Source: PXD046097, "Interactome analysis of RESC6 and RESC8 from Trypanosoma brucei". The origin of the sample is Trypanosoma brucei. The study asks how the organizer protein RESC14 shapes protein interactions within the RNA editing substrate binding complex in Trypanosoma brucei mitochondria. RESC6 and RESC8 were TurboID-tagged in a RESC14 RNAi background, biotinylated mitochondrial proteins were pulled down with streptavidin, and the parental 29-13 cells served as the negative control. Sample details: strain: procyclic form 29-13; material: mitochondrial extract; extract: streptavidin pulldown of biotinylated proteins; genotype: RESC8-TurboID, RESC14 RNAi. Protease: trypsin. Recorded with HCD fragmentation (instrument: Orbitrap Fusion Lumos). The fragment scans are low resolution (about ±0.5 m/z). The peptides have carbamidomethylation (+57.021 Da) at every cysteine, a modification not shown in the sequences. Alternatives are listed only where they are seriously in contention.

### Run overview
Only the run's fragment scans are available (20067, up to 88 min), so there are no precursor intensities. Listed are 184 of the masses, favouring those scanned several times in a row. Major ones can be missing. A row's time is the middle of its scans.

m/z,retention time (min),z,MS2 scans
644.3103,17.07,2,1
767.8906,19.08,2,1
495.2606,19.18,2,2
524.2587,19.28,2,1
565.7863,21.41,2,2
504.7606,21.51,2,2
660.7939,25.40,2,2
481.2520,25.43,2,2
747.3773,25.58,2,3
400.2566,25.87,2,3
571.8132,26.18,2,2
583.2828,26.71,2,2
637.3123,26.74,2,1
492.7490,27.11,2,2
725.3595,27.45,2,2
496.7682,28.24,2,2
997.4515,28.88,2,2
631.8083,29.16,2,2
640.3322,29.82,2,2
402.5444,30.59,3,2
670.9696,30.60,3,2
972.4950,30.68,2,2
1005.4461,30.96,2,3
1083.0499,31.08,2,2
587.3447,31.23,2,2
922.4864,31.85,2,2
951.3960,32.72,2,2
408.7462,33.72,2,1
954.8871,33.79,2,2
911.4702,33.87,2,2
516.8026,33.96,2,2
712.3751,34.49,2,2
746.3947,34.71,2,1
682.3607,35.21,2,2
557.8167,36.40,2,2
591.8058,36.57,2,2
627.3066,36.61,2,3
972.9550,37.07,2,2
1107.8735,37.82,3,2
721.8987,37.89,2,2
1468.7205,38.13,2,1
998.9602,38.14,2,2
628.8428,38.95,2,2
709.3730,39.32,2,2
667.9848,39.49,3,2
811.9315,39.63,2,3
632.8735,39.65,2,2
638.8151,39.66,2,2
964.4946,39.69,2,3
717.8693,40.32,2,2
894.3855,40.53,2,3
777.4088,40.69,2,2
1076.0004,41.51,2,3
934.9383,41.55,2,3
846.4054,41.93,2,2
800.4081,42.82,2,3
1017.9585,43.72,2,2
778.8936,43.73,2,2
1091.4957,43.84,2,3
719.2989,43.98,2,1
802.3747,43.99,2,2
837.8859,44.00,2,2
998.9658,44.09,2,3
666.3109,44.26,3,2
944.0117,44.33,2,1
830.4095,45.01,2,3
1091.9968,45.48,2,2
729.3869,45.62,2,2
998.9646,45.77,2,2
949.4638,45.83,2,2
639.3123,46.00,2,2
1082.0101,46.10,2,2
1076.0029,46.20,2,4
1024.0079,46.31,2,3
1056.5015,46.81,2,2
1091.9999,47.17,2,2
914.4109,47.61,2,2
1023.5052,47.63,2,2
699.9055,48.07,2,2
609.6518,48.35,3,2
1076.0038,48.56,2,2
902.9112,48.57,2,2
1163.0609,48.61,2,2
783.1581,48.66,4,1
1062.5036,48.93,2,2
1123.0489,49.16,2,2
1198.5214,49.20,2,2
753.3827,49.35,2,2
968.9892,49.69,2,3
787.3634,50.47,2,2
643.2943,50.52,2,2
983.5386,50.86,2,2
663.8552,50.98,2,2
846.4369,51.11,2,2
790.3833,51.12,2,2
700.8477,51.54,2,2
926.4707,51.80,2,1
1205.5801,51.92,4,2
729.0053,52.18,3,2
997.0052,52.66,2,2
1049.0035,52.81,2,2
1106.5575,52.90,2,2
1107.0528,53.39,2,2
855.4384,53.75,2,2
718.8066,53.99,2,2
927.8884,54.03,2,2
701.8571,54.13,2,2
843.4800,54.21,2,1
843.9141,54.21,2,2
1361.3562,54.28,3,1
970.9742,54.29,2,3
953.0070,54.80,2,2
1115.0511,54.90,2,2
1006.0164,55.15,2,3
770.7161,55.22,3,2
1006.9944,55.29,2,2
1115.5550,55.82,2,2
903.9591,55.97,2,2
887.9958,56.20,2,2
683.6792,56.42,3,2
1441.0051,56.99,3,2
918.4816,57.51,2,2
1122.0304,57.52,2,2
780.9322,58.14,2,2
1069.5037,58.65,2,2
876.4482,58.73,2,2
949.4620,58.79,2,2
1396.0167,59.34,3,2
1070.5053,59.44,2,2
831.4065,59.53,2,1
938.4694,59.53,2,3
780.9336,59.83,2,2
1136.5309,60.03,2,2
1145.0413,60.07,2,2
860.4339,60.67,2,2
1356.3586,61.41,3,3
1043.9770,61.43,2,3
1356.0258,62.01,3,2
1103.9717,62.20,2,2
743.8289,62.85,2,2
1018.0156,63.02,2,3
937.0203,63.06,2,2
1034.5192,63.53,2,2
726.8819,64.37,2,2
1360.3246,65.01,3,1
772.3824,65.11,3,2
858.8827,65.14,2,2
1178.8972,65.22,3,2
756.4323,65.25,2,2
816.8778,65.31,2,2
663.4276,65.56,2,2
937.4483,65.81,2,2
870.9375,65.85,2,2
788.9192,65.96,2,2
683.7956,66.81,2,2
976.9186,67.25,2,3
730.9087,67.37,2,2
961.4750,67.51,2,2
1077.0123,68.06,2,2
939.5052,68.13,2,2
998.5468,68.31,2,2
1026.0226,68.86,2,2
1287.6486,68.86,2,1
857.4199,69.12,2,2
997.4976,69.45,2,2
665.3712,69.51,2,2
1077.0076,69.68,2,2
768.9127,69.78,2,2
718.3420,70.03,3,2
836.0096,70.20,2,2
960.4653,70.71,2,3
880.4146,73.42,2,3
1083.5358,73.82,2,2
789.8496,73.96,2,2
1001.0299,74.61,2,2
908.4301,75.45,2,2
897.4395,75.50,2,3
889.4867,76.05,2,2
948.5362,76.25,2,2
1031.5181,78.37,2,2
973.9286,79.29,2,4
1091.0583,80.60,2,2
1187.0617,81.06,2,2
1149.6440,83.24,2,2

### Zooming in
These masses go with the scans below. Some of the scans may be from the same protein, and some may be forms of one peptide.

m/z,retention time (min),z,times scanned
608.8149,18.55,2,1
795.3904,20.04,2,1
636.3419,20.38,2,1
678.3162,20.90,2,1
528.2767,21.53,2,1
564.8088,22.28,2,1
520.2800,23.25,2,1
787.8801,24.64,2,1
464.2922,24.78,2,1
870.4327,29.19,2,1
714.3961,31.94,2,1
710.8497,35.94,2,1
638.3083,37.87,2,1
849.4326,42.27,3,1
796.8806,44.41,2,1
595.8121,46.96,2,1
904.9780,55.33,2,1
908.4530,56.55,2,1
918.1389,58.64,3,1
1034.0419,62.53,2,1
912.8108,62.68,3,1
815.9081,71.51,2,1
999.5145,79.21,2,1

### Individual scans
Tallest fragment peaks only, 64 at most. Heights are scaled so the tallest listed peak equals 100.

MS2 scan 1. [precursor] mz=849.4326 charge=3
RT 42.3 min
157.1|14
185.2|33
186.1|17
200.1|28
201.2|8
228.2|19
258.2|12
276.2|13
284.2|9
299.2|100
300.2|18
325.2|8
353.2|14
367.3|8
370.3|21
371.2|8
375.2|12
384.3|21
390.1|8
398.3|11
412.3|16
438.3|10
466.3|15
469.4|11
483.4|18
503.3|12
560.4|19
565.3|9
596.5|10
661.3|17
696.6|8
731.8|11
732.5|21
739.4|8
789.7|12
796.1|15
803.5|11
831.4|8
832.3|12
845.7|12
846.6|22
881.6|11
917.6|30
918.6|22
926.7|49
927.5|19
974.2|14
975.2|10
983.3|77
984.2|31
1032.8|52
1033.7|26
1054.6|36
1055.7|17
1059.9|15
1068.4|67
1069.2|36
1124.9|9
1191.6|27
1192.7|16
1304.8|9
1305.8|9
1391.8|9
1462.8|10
Ions assigned:
y2	276.2
y3	375.2
y4	503.3
y5	560.4
y6	661.3
y7	732.5
y8	803.5
y9	917.6
y10	1054.6
y11	1191.6
y11 2+	596.5
y12	1304.8
y13	1391.8
y13 2+	696.6
y14	1462.8
y15 2+	789.7
y16 2+	846.6
y17 2+	926.7
y18 2+	983.3
y19 2+	1032.8
y20 2+	1068.4
y21 2+	1124.9
b2	185.2
b3	299.2
b4	412.3
b5	483.4
y2-H2O	258.2
b5-NH3	466.3
a2	157.1
a4	384.3
y9 isotope	918.6
y10 isotope	1055.7
y11 isotope	1192.7
y12 isotope	1305.8
Candidate: LANIAVLCNDASLHHNAATGQVEK (99%)

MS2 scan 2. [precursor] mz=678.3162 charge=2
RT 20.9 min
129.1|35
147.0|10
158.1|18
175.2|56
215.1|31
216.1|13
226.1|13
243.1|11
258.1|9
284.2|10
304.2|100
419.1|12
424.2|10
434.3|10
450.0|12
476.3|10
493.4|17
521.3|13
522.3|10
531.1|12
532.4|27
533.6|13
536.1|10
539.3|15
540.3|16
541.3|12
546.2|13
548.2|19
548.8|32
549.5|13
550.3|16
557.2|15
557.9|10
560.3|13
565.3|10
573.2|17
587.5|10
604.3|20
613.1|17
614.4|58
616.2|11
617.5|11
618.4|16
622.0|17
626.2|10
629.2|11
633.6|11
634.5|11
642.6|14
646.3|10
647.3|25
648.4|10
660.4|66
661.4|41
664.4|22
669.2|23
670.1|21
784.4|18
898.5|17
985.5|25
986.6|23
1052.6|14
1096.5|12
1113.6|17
Ions assigned:
y1	175.2
y2	304.2
y3	419.1
y4	532.4
y5	647.3
y6	784.4
y7	898.5
y7 2+	450.0
y8	985.5
y8 2+	493.4
y9	1113.6
y10 2+	622.0
b2	243.1
b9	1052.6
y9-NH3	1096.5
a2	215.1
prec-H2O 2+	669.2
y4 isotope	533.6
y5 isotope	648.4
Candidate: IEQSNHDLDER (99%)

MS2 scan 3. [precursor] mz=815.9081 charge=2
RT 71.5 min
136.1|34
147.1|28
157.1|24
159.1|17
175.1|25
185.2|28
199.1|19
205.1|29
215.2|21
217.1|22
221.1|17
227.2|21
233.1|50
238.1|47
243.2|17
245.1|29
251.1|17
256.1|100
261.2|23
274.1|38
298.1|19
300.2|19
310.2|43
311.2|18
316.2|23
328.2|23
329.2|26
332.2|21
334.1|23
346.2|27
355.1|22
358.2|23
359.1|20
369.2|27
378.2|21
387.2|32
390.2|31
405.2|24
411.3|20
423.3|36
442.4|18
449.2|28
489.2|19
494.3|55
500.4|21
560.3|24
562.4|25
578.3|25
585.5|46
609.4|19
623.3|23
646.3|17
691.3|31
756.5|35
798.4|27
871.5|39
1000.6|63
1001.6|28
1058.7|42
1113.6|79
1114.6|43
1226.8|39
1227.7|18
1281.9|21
Ions assigned:
y1	147.1
y2	310.2
y3	423.3
y4	494.3
y5	609.4
y6	756.5
y7	871.5
y8	1000.6
y9	1113.6
y10	1226.8
b3	274.1
b4	405.2
b3-H2O	256.1
b4-H2O	387.2
b5-H2O	500.4
Y immonium	136.1
y8 isotope	1001.6
y9 isotope	1114.6
y10 isotope	1227.7
Candidate: ATTMLLEDFDALYK (99%)

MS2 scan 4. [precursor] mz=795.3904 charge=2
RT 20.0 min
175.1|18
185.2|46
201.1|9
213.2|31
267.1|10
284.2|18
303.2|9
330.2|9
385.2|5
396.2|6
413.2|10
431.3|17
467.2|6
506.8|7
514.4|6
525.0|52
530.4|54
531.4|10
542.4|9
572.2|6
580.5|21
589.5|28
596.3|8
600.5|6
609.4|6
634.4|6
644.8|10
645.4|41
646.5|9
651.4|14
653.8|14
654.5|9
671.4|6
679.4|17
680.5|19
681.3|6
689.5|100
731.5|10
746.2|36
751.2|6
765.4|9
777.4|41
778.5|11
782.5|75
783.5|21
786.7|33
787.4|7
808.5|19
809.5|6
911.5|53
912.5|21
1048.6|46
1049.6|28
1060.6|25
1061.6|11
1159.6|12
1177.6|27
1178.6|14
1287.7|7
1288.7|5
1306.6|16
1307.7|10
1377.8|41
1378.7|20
Ions assigned:
y1	175.1
y2	303.2
y3	431.3
y4	530.4
y5	645.4
y6	782.5
y7	911.5
y8	1048.6
y8 2+	525.0
y9	1177.6
y9 2+	589.5
y10	1306.6
y10 2+	653.8
y11	1377.8
y11 2+	689.5
y12 2+	746.2
b2	213.2
b3	284.2
b5	542.4
b6	679.4
b7	808.5
b9	1060.6
b10	1159.6
b11	1287.7
y6-NH3	765.4
y11-H2O 2+	680.5
a2	185.2
a4	385.2
a5	514.4
b4 or y3-H2O	413.2
b10 2+ or y9-H2O 2+	580.5
prec-H2O 2+	786.7
y4 isotope	531.4
y5 isotope	646.5
y6 isotope	783.5
b7 isotope	809.5
y7 isotope	912.5
y8 isotope	1049.6
b9 isotope	1061.6
y9 isotope	1178.6
y10 isotope	1307.7
y11 isotope	1378.7
Candidate: VIAEEHEHDVQQR (99%)

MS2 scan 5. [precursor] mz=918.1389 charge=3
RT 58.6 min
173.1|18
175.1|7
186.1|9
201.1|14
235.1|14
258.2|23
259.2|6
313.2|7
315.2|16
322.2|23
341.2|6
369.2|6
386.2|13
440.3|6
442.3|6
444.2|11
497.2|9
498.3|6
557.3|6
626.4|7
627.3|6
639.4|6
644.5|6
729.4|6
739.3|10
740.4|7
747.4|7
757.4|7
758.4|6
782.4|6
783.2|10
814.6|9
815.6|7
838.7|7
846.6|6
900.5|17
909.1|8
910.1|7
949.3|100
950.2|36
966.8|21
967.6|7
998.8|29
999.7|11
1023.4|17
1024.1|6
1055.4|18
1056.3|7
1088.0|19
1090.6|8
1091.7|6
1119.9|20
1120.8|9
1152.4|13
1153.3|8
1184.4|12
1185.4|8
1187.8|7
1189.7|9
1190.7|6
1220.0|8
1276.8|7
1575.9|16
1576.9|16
Ions assigned:
y1	175.1
y2	322.2
y15 2+	814.6
y17 2+	900.5
y18 2+	949.3
y19 2+	998.8
y20 2+	1055.4
y21 2+	1119.9
y22 2+	1184.4
y23 2+	1220.0
y24 2+	1276.8
b2	201.1
b3	315.2
b4	386.2
b5 2+	258.2
b6	644.5
b7	757.4
b4-NH3	369.2
b5-H2O	497.2
b6-H2O	626.4
b7-H2O	739.3
a2	173.1
a7	729.4
Candidate: TVNAEELVPGDVVEVAVGNRVPADM(ox)R (90%)

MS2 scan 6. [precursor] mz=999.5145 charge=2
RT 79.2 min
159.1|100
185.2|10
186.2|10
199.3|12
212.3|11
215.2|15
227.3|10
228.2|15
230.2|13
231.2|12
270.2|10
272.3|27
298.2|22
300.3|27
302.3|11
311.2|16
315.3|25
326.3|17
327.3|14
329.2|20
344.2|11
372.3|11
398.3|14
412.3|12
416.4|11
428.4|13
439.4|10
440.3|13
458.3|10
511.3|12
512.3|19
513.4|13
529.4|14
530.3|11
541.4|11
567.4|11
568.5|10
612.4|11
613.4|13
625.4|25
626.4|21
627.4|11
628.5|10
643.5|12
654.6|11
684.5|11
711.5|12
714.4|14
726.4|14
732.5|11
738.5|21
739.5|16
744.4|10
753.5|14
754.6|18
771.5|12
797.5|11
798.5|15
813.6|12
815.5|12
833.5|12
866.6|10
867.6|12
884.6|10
Ions assigned: nothing assigned
Candidate: no reliable match

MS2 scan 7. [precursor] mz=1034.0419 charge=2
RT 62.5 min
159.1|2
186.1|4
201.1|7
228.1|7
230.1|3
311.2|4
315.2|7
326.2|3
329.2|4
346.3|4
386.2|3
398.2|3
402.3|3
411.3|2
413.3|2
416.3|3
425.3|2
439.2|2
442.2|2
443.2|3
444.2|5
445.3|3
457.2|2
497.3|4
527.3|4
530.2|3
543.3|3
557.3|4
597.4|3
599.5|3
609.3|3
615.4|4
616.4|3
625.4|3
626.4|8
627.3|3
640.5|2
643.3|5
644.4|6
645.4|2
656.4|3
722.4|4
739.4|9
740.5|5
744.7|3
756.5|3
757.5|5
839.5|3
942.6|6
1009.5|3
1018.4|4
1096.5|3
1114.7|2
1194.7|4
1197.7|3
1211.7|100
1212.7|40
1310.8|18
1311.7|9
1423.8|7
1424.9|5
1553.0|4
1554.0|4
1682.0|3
Relative to scan 5, this peptide measures about 685.33 Da lighter. Shared peaks include that scan's b2, b3, b4, b6 and b7.
Ions assigned:
y3	346.3
y4	445.3
y6	615.4
y9	942.6
y11	1114.7
y12	1211.7
y13	1310.8
y14	1423.8
y15	1553.0
y16	1682.0
b2	201.1
b3	315.2
b4	386.2
b6	644.4
b7	757.5
y3-NH3	329.2
y12-NH3	1194.7
b5-H2O	497.3
b6-H2O	626.4
b7-H2O	739.4
b8-NH3	839.5
b6 isotope	645.4
y12 isotope	1212.7
y13 isotope	1311.7
y15 isotope	1554.0
Candidate: TVNAEELVPGDVVEVAVGNR (99%)

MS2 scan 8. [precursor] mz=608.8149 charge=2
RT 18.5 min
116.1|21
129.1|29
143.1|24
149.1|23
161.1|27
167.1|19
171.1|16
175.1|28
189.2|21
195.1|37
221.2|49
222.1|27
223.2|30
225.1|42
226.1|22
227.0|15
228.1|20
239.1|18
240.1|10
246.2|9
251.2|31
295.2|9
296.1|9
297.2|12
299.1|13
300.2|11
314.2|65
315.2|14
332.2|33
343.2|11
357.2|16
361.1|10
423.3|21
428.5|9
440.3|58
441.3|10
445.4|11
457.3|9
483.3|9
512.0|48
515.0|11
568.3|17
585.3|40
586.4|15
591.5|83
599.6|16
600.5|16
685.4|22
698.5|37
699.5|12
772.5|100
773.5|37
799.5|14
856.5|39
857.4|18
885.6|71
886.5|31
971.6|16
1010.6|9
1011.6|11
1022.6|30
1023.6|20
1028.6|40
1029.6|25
Ions assigned:
y1	175.1
y2	246.2
y3	343.2
y4	440.3
y7	685.4
y8	772.5
y9	885.6
y10	1022.6
y10 2+	512.0
b2	195.1
b3	332.2
b4	445.4
b10	971.6
y4-NH3	423.3
b3-H2O	314.2
a2	167.1
y4 isotope	441.3
y8 isotope	773.5
y9 isotope	886.5
y10 isotope	1023.6
Candidate: GHHLSGSTPPAR (99%)

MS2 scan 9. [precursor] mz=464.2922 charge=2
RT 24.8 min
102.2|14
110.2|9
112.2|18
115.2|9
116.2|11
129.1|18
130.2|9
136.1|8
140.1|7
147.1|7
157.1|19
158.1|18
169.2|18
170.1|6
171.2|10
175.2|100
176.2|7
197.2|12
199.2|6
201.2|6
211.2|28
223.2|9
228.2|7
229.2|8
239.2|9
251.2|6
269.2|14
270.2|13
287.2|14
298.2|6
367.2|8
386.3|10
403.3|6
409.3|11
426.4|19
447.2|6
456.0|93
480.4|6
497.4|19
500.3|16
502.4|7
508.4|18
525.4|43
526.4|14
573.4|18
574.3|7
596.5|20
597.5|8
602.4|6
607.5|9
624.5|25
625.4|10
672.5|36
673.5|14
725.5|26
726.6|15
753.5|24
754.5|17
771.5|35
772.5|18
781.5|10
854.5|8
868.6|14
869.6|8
Ions assigned:
y1	175.2
y3	403.3
y4	502.4
y5	573.4
y6	672.5
y7	771.5
b4	426.4
b5	525.4
b6	624.5
b7	753.5
y1-H2O	157.1
b2-NH3	239.2
b4-NH3	409.3
b5-NH3	508.4
b6-NH3	607.5
a1	129.1
a2	228.2
a5	497.4
a6	596.5
a7	725.5
y2-NH3 or y5 2+	287.2
y3-NH3 or y7 2+	386.3
b5 isotope	526.4
y5 isotope	574.3
b6 isotope	625.4
y6 isotope	673.5
y7 isotope	772.5
Candidate: RVVAVVER (99%)

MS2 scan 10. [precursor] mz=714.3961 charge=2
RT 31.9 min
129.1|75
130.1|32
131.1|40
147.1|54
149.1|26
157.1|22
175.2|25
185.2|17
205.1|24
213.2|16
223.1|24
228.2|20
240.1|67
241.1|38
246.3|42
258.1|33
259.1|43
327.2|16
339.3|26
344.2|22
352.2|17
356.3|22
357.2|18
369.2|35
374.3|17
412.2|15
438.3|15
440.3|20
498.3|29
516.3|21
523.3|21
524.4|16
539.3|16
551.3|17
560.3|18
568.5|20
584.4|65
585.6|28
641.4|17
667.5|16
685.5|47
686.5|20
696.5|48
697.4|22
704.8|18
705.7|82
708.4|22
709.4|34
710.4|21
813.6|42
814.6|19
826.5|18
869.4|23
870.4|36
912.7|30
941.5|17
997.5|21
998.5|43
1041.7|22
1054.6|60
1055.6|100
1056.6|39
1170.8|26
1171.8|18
Ions assigned:
y1	147.1
y2	246.3
y3	374.3
y5	584.4
y6	685.5
y7	813.6
y8	912.7
y9	1041.7
y10	1170.8
b2	258.1
b4	516.3
b8	941.5
b9	1054.6
y1-H2O	129.1
y2-H2O	228.2
y3-H2O	356.3
y6-H2O	667.5
b2-H2O	240.1
b3-H2O	369.2
b4-H2O	498.3
b7-H2O	826.5
prec-H2O 2+	705.7
y5 isotope	585.6
y6 isotope	686.5
y7 isotope	814.6
y10 isotope	1171.8
Candidate: EQEEVKTPLQVK (99%)

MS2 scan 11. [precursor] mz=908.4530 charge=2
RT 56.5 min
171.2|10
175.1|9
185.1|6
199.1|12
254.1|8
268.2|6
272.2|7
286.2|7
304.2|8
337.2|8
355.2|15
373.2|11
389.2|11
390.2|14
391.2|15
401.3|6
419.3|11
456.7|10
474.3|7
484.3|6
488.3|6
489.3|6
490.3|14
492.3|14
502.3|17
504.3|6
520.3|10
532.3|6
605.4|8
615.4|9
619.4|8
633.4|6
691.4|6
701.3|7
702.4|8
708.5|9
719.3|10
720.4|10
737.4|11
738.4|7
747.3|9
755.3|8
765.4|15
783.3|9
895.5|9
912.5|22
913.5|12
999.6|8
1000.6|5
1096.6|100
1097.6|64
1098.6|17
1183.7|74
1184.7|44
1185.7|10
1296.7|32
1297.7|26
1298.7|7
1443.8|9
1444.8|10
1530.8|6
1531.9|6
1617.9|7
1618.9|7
Ions assigned:
y1	175.1
y2	304.2
y3	490.3
y4	619.4
y7	912.5
y8	999.6
y9	1096.6
y10	1183.7
y11	1296.7
y12	1443.8
y13	1530.8
y14	1617.9
b2	199.1
b4	373.2
b5	520.3
b6	633.4
b7	720.4
b11	1098.6
y7-NH3	895.5
b3-H2O	268.2
b4-H2O	355.2
b5-H2O	502.3
b6-H2O	615.4
b7-H2O	702.4
a2	171.2
a5	492.3
a6	605.4
y7 isotope	913.5
y8 isotope	1000.6
y9 isotope	1097.6
y10 isotope	1184.7
y11 isotope	1297.7
y12 isotope	1444.8
y13 isotope	1531.9
y14 isotope	1618.9
Candidate: TPSSFLSPSPPVEWER (99%)

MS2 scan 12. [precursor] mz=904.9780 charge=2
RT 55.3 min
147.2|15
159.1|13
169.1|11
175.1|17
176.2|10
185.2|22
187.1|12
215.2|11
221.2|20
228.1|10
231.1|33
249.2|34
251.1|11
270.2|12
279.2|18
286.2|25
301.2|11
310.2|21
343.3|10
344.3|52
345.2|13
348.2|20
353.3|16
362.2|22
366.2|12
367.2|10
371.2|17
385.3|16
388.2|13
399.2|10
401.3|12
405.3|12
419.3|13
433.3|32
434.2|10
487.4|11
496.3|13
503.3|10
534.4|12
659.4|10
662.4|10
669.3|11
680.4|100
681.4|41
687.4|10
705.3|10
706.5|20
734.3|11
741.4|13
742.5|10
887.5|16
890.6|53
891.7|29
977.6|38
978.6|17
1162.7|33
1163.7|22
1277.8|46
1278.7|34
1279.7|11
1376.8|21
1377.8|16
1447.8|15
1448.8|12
Ions assigned:
y1	147.2
y2	310.2
y4	496.3
y6	680.4
y8	890.6
y9	977.6
y11	1162.7
y12	1277.8
y13	1376.8
y14	1447.8
b2	249.2
b3	362.2
b4	433.3
y6-H2O	662.4
b2-H2O	231.1
b3-H2O	344.3
a2	221.2
a4	405.3
b4 isotope	434.2
y6 isotope	681.4
y8 isotope	891.7
y9 isotope	978.6
y11 isotope	1163.7
y12 isotope	1278.7
y13 isotope	1377.8
y14 isotope	1448.8
Candidate: FTIAVDGQSPLPSSVYK (99%)

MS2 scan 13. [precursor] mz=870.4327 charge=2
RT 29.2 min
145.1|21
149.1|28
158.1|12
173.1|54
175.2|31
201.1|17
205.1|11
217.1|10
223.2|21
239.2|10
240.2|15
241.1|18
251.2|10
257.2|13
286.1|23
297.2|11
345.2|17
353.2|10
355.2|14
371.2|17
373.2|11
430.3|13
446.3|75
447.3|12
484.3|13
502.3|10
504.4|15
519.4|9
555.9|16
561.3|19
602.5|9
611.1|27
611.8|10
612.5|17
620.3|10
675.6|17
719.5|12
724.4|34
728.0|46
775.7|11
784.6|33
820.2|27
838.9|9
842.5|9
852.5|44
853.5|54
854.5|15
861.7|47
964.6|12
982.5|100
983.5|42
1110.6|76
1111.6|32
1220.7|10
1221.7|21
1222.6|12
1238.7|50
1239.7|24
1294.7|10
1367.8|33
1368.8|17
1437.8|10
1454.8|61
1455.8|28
Ions assigned:
y1	175.2
y3	345.2
y4	446.3
y5	561.3
y6	724.4
y7	853.5
y8	982.5
y9	1110.6
y9 2+	555.9
y10	1238.7
y11	1367.8
y12	1454.8
y12 2+	728.0
y13 2+	784.6
y14 2+	820.2
b2	173.1
b3	286.1
b4	373.2
b5	502.3
b11	1294.7
y2-NH3	257.2
y10-NH3	1221.7
b4-H2O	355.2
b5-H2O	484.3
b6-H2O	612.5
a2	145.1
a6	602.5
prec-H2O 2+	861.7
y4 isotope	447.3
y7 isotope	854.5
y8 isotope	983.5
y9 isotope	1111.6
y10-NH3 isotope	1222.6
y10 isotope	1239.7
y11 isotope	1368.8
y12 isotope	1455.8
Candidate: TALSEQKEEYDTAVR (99%)

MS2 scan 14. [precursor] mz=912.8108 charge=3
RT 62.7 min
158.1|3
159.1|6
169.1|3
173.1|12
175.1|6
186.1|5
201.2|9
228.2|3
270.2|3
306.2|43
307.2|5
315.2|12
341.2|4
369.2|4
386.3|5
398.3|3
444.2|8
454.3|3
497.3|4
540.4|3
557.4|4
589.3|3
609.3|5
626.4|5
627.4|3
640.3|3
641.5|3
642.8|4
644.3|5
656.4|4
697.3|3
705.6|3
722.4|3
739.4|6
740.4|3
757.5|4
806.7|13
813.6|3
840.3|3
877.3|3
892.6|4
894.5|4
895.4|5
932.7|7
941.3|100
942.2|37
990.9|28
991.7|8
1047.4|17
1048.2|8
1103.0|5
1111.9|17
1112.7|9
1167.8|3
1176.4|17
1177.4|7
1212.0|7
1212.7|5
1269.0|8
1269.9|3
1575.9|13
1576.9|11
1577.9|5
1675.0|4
Compared with scan 5, the neutral mass is about 15.98 Da lighter. Shared peaks include that scan's b2, b3, b4, b6, b7 and y1. Shifted by that mass, divided by the ion's charge: that scan's y2 to 306.2, y15 2+ to 806.7, y17 2+ to 892.6, y18 2+ to 941.3, y19 2+ to 990.9.
Ions assigned:
y1	175.1
y2	306.2
y5	589.3
y15 2+	806.7
y17 2+	892.6
y18 2+	941.3
y19 2+	990.9
y20 2+	1047.4
y21 2+	1111.9
y22 2+	1176.4
y24 2+	1269.0
b2	201.2
b3	315.2
b4	386.3
b6	644.3
b7	757.5
b4-NH3	369.2
b5-H2O	497.3
b6-H2O	626.4
b7-H2O	739.4
a2	173.1
Candidate: TVNAEELVPGDVVEVAVGNRVPADMR (99%)

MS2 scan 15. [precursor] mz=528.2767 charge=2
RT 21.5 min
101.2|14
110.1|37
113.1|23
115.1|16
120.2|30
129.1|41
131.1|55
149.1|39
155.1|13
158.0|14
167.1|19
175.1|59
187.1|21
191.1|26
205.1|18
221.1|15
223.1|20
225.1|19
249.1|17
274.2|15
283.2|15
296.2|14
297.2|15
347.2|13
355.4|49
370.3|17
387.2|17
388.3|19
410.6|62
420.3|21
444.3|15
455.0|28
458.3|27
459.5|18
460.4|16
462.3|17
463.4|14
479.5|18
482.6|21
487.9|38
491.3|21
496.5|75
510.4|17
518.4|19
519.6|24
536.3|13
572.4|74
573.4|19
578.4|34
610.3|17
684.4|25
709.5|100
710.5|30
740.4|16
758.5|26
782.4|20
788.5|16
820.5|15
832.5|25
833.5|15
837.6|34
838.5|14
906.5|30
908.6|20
Ions assigned:
y1	175.1
y2	274.2
y3	387.2
y4	458.3
y5	572.4
y6	709.5
y6 2+	355.4
y7	837.6
y8	908.6
y8 2+	455.0
b3	347.2
b7	782.4
y3-NH3	370.3
y7-NH3	820.5
a1	120.2
a2	191.1
prec-H2O 2+	519.6
H immonium	110.1
y5 isotope	573.4
y6 isotope	710.5
y7 isotope	838.5
Candidate: M(ox)AQHNALVR (99%)

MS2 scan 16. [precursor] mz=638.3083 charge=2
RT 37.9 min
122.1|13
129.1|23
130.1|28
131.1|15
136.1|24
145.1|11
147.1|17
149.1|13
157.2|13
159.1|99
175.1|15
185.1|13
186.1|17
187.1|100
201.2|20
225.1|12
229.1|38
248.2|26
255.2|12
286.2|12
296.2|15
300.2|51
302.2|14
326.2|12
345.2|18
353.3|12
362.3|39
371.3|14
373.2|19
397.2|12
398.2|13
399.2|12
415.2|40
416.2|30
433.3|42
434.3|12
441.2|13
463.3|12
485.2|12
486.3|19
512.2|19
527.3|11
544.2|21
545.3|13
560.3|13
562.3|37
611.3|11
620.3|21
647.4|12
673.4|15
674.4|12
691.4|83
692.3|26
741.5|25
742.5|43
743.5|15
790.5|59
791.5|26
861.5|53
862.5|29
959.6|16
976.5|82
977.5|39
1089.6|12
Ions assigned:
y1	147.1
y2	248.2
y3	362.3
y4	433.3
y5	562.3
y6	691.4
y7	790.5
y8	861.5
y9	976.5
y10	1089.6
b2	187.1
b3	300.2
b4	415.2
b5	486.3
y1-H2O	129.1
y1-NH3	130.1
y3-NH3	345.2
y6-H2O	673.4
b4-H2O	397.2
a2	159.1
y4 isotope	434.3
y6 isotope	692.3
y7 isotope	791.5
y8 isotope	862.5
y9 isotope	977.5
Candidate: DALDAVEEANTK (99%)

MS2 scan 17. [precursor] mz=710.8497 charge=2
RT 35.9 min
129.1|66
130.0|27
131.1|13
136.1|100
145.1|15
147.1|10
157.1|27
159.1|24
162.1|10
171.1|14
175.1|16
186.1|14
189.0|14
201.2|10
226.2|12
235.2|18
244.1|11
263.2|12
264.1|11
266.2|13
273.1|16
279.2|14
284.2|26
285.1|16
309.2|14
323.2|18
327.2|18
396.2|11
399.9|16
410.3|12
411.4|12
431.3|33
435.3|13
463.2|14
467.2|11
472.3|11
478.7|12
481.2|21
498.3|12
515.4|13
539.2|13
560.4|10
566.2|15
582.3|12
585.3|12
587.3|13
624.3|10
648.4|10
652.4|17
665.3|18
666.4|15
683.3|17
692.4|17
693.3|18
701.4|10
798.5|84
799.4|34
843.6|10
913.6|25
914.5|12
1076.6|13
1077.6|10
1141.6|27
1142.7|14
Ions assigned:
y1	147.1
y2	284.2
y3	431.3
y5	587.3
y6	701.4
y7	798.5
y7 2+	399.9
y8	913.6
y9	1076.6
b2	157.1
b3	244.1
y2-H2O	266.2
b3-H2O	226.2
b4-H2O	327.2
a2	129.1
Y immonium	136.1
y7 isotope	799.4
y8 isotope	914.5
y9 isotope	1077.6
Candidate: GVSTYDPNGVFHK (99%)

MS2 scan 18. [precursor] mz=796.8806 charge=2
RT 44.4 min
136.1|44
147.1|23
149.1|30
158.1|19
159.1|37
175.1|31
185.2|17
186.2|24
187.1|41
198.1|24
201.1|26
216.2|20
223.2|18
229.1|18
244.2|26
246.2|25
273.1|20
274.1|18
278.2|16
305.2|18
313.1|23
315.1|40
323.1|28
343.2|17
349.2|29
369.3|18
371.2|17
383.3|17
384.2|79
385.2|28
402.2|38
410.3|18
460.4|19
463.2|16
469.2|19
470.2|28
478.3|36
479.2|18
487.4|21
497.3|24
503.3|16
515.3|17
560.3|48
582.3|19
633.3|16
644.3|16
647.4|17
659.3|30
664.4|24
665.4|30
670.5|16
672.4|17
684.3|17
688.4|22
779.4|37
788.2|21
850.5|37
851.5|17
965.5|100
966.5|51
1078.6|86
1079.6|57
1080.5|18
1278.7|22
Ions assigned:
y1	147.1
y2	278.2
y3	349.2
y4	478.3
y6	664.4
y8	850.5
y9	965.5
y10	1078.6
y12	1278.7
b2	187.1
b3	315.1
b4	402.2
b5	515.3
y5-NH3	560.3
y6-NH3	647.4
b4-H2O	384.2
b5-H2O	497.3
a2	159.1
a5	487.4
prec-H2O 2+	788.2
y8 isotope	851.5
y9 isotope	966.5
y10 isotope	1079.6
Candidate: ADQSILN(deam)GESVEAMK (98%)

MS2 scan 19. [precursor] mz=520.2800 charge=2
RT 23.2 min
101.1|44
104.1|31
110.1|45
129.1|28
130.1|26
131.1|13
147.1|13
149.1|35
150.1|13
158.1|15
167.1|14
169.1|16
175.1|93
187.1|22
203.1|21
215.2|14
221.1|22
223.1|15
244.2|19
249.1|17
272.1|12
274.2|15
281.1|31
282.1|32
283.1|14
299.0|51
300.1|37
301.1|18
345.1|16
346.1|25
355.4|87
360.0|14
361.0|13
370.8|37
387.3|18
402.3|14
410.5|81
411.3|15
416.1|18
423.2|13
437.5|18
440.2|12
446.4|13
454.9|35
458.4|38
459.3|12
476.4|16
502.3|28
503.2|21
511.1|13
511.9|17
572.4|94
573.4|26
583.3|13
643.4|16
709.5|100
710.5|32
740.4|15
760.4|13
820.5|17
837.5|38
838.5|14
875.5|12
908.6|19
Compared with scan 15, the neutral mass is about 15.99 Da lighter. The peaks in common include scan 15's y3, y4, y5, y6, y6 2+, y7, y8 and y8 2+.
Ions assigned:
y2	274.2
y3	387.3
y4	458.4
y5	572.4
y6	709.5
y6 2+	355.4
y7	837.5
y8	908.6
y8 2+	454.9
b2	203.1
y1-NH3	158.1
y7-NH3	820.5
y1 or a2	175.1
H immonium	110.1
y4 isotope	459.3
y5 isotope	573.4
y6 isotope	710.5
y7 isotope	838.5
Candidate: MAQHNALVR (99%)

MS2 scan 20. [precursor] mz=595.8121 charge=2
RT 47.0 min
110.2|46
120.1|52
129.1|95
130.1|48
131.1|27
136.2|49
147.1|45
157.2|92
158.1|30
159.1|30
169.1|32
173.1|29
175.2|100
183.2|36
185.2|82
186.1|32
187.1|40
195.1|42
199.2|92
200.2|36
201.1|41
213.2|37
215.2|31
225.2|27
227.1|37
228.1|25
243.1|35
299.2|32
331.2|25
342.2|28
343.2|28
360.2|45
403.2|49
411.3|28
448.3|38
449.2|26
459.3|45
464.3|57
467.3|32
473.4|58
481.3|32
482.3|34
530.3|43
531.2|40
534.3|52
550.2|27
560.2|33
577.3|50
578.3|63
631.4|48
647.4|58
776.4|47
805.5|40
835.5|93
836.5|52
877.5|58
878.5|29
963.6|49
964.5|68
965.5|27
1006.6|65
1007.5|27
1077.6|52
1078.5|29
Ions assigned:
y1	175.2
y3	403.2
y4	534.3
y5	647.4
y6	776.4
y7	877.5
y8	1006.6
y9	1077.6
b2	185.2
a2 or y1-H2O	157.2
y7 isotope	878.5
y8 isotope	1007.5
y9 isotope	1078.5
Candidate: LAETELMLDR (99%)

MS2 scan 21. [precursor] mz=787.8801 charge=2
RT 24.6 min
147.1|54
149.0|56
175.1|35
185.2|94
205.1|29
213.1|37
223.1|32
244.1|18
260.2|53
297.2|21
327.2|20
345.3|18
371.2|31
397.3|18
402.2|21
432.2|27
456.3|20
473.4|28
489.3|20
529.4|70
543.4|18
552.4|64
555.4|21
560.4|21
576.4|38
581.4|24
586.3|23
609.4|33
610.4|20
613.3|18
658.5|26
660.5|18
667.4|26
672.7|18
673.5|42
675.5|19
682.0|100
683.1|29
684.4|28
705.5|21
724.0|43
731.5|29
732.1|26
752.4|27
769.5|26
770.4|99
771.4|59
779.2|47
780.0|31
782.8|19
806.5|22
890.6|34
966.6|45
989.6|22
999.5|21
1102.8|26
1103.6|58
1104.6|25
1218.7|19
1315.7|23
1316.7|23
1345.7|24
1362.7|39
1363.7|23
Ions assigned:
y1	147.1
y2	260.2
y4	489.3
y5	576.4
y6	705.5
y7	806.5
y8	966.6
y9	1103.6
y9 2+	552.4
y10	1218.7
y12	1362.7
y12 2+	682.0
y13 2+	731.5
b2	213.1
b6	609.4
b7	769.5
b9	999.5
b12	1315.7
b12 2+	658.5
y12-NH3	1345.7
a2	185.2
a6	581.4
prec-H2O 2+	779.2
y9 isotope	1104.6
b12 isotope	1316.7
y12 isotope	1363.7
Candidate: LVGSDHCTESTQLK (99%)

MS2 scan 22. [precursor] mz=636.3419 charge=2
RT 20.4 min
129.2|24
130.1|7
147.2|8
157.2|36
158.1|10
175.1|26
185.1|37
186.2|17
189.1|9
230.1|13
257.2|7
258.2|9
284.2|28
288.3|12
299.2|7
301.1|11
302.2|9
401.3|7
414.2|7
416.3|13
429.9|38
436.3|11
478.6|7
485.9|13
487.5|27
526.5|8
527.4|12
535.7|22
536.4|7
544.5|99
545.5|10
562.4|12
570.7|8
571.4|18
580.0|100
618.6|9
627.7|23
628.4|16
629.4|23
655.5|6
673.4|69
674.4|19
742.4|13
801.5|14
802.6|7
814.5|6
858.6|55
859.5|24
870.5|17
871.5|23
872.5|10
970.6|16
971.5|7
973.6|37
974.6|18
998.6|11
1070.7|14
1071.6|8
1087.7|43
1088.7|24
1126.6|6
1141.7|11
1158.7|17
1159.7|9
Ions assigned:
y1	175.1
y2	288.3
y3	416.3
y5	673.4
y6	801.5
y6 2+	401.3
y7	858.6
y7 2+	429.9
y8	973.6
y8 2+	487.5
y9	1087.7
y10	1158.7
y10 2+	580.0
b2	185.1
b3	299.2
b4	414.2
y4-H2O	526.5
y4-NH3	527.4
y5-H2O	655.5
y9-NH3	1070.7
y10-NH3	1141.7
a2 or y1-H2O	157.2
y4 or y9 2+	544.5
prec-H2O 2+	627.7
y5 isotope	674.4
y6 isotope	802.6
y7 isotope	859.5
y8 isotope	974.6
y9-NH3 isotope	1071.6
y9 isotope	1088.7
y10 isotope	1159.7
Candidate: IANDGKEQQLR (99%)

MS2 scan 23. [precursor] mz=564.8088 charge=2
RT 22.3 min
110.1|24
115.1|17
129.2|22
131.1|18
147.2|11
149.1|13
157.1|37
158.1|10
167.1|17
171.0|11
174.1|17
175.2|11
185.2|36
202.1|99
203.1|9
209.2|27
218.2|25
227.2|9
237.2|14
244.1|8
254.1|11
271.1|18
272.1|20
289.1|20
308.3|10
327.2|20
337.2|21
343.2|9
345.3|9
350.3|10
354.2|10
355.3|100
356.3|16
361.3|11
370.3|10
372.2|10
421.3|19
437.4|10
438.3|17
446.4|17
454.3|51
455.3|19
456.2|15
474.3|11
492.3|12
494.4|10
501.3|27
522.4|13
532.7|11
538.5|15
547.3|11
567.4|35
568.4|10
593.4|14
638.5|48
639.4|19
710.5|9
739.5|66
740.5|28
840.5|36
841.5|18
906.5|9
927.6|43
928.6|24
Ions assigned:
y1	147.2
y2	218.2
y3	355.3
y4	454.3
y5	567.4
y6	638.5
y7	739.5
y7 2+	370.3
y8	840.5
y9	927.6
b2	202.1
b3	289.1
y1-H2O	129.2
b2-NH3	185.2
b3-H2O	271.1
b3-NH3	272.1
b4-H2O	372.2
a2	174.1
H immonium	110.1
y3 isotope	356.3
y4 isotope	455.3
y5 isotope	568.4
y6 isotope	639.4
y7 isotope	740.5
y8 isotope	841.5
y9 isotope	928.6
Candidate: SNSTTAIVHAK (99%)

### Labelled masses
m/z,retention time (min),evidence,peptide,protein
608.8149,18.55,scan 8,GHHLSGSTPPAR,Tb07.26A24.90
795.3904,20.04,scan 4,VIAEEHEHDVQQR,ODAD1 central coiled coil region domain-containing protein (Q381H7)
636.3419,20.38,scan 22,IANDGKEQQLR,Tb07.27E10.630
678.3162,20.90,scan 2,IEQSNHDLDER,ODAD1 central coiled coil region domain-containing protein (Q381H7)
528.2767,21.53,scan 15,M(ox)AQHNALVR,TBA1
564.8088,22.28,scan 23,SNSTTAIVHAK,Tb07.27E10.630
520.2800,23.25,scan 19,MAQHNALVR,TBA1
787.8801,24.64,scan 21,LVGSDHCTESTQLK,ODAD1 central coiled coil region domain-containing protein (Q381H7)
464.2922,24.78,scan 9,RVVAVVER,Tb07.27E10.630
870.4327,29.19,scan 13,TALSEQKEEYDTAVR,ODAD1 central coiled coil region domain-containing protein (Q381H7)
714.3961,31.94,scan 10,EQEEVKTPLQVK,TBA1
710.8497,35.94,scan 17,GVSTYDPNGVFHK,Tb07.26A24.90
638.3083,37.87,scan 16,DALDAVEEANTK,Tb07.26A24.90
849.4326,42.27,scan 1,LANIAVLCNDASLHHNAATGQVEK,a variant or close relative of TBA1
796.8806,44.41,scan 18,ADQSILN(deam)GESVEAMK,TBA1
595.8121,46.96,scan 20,LAETELMLDR,ODAD1 central coiled coil region domain-containing protein (Q381H7)
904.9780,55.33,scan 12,FTIAVDGQSPLPSSVYK,Uncharacterized protein (Q389U0)
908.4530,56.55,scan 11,TPSSFLSPSPPVEWER,Tb07.27E10.630
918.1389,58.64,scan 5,TVNAEELVPGDVVEVAVGNRVPADM(ox)R,TBA1
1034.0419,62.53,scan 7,TVNAEELVPGDVVEVAVGNR,TBA1
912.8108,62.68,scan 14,TVNAEELVPGDVVEVAVGNRVPADMR,TBA1
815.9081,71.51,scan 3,ATTMLLEDFDALYK,Tb07.27E10.630
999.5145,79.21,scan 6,unknown,-

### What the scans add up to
- Scans 1, 5, 7, 10, 14, 15, 18 and 19: 6 peptides of Probable calcium-transporting ATPase (TBA1, P35315) or of its close relatives.
- Scans 2, 4, 13, 20 and 21: 5 peptides of ODAD1 central coiled coil region domain-containing protein (Tb11.01.7750, Q381H7). These scans cover residues 184-194, 206-220, 351-363, 373-382 and 418-431 of its 634 residues.
- Scans 3, 9, 11, 22 and 23: 5 peptides of Uncharacterized protein (Tb07.27E10.630, Q57ZF7). These scans cover residues 58-65, 115-130, 193-206, 517-527 and 549-559 of its 746 residues.
- Scans 8, 16 and 17: 3 peptides of Uncharacterized protein (Tb07.26A24.90, Q57XA7). These scans cover residues 67-78, 110-122 and 147-158 of its 369 residues.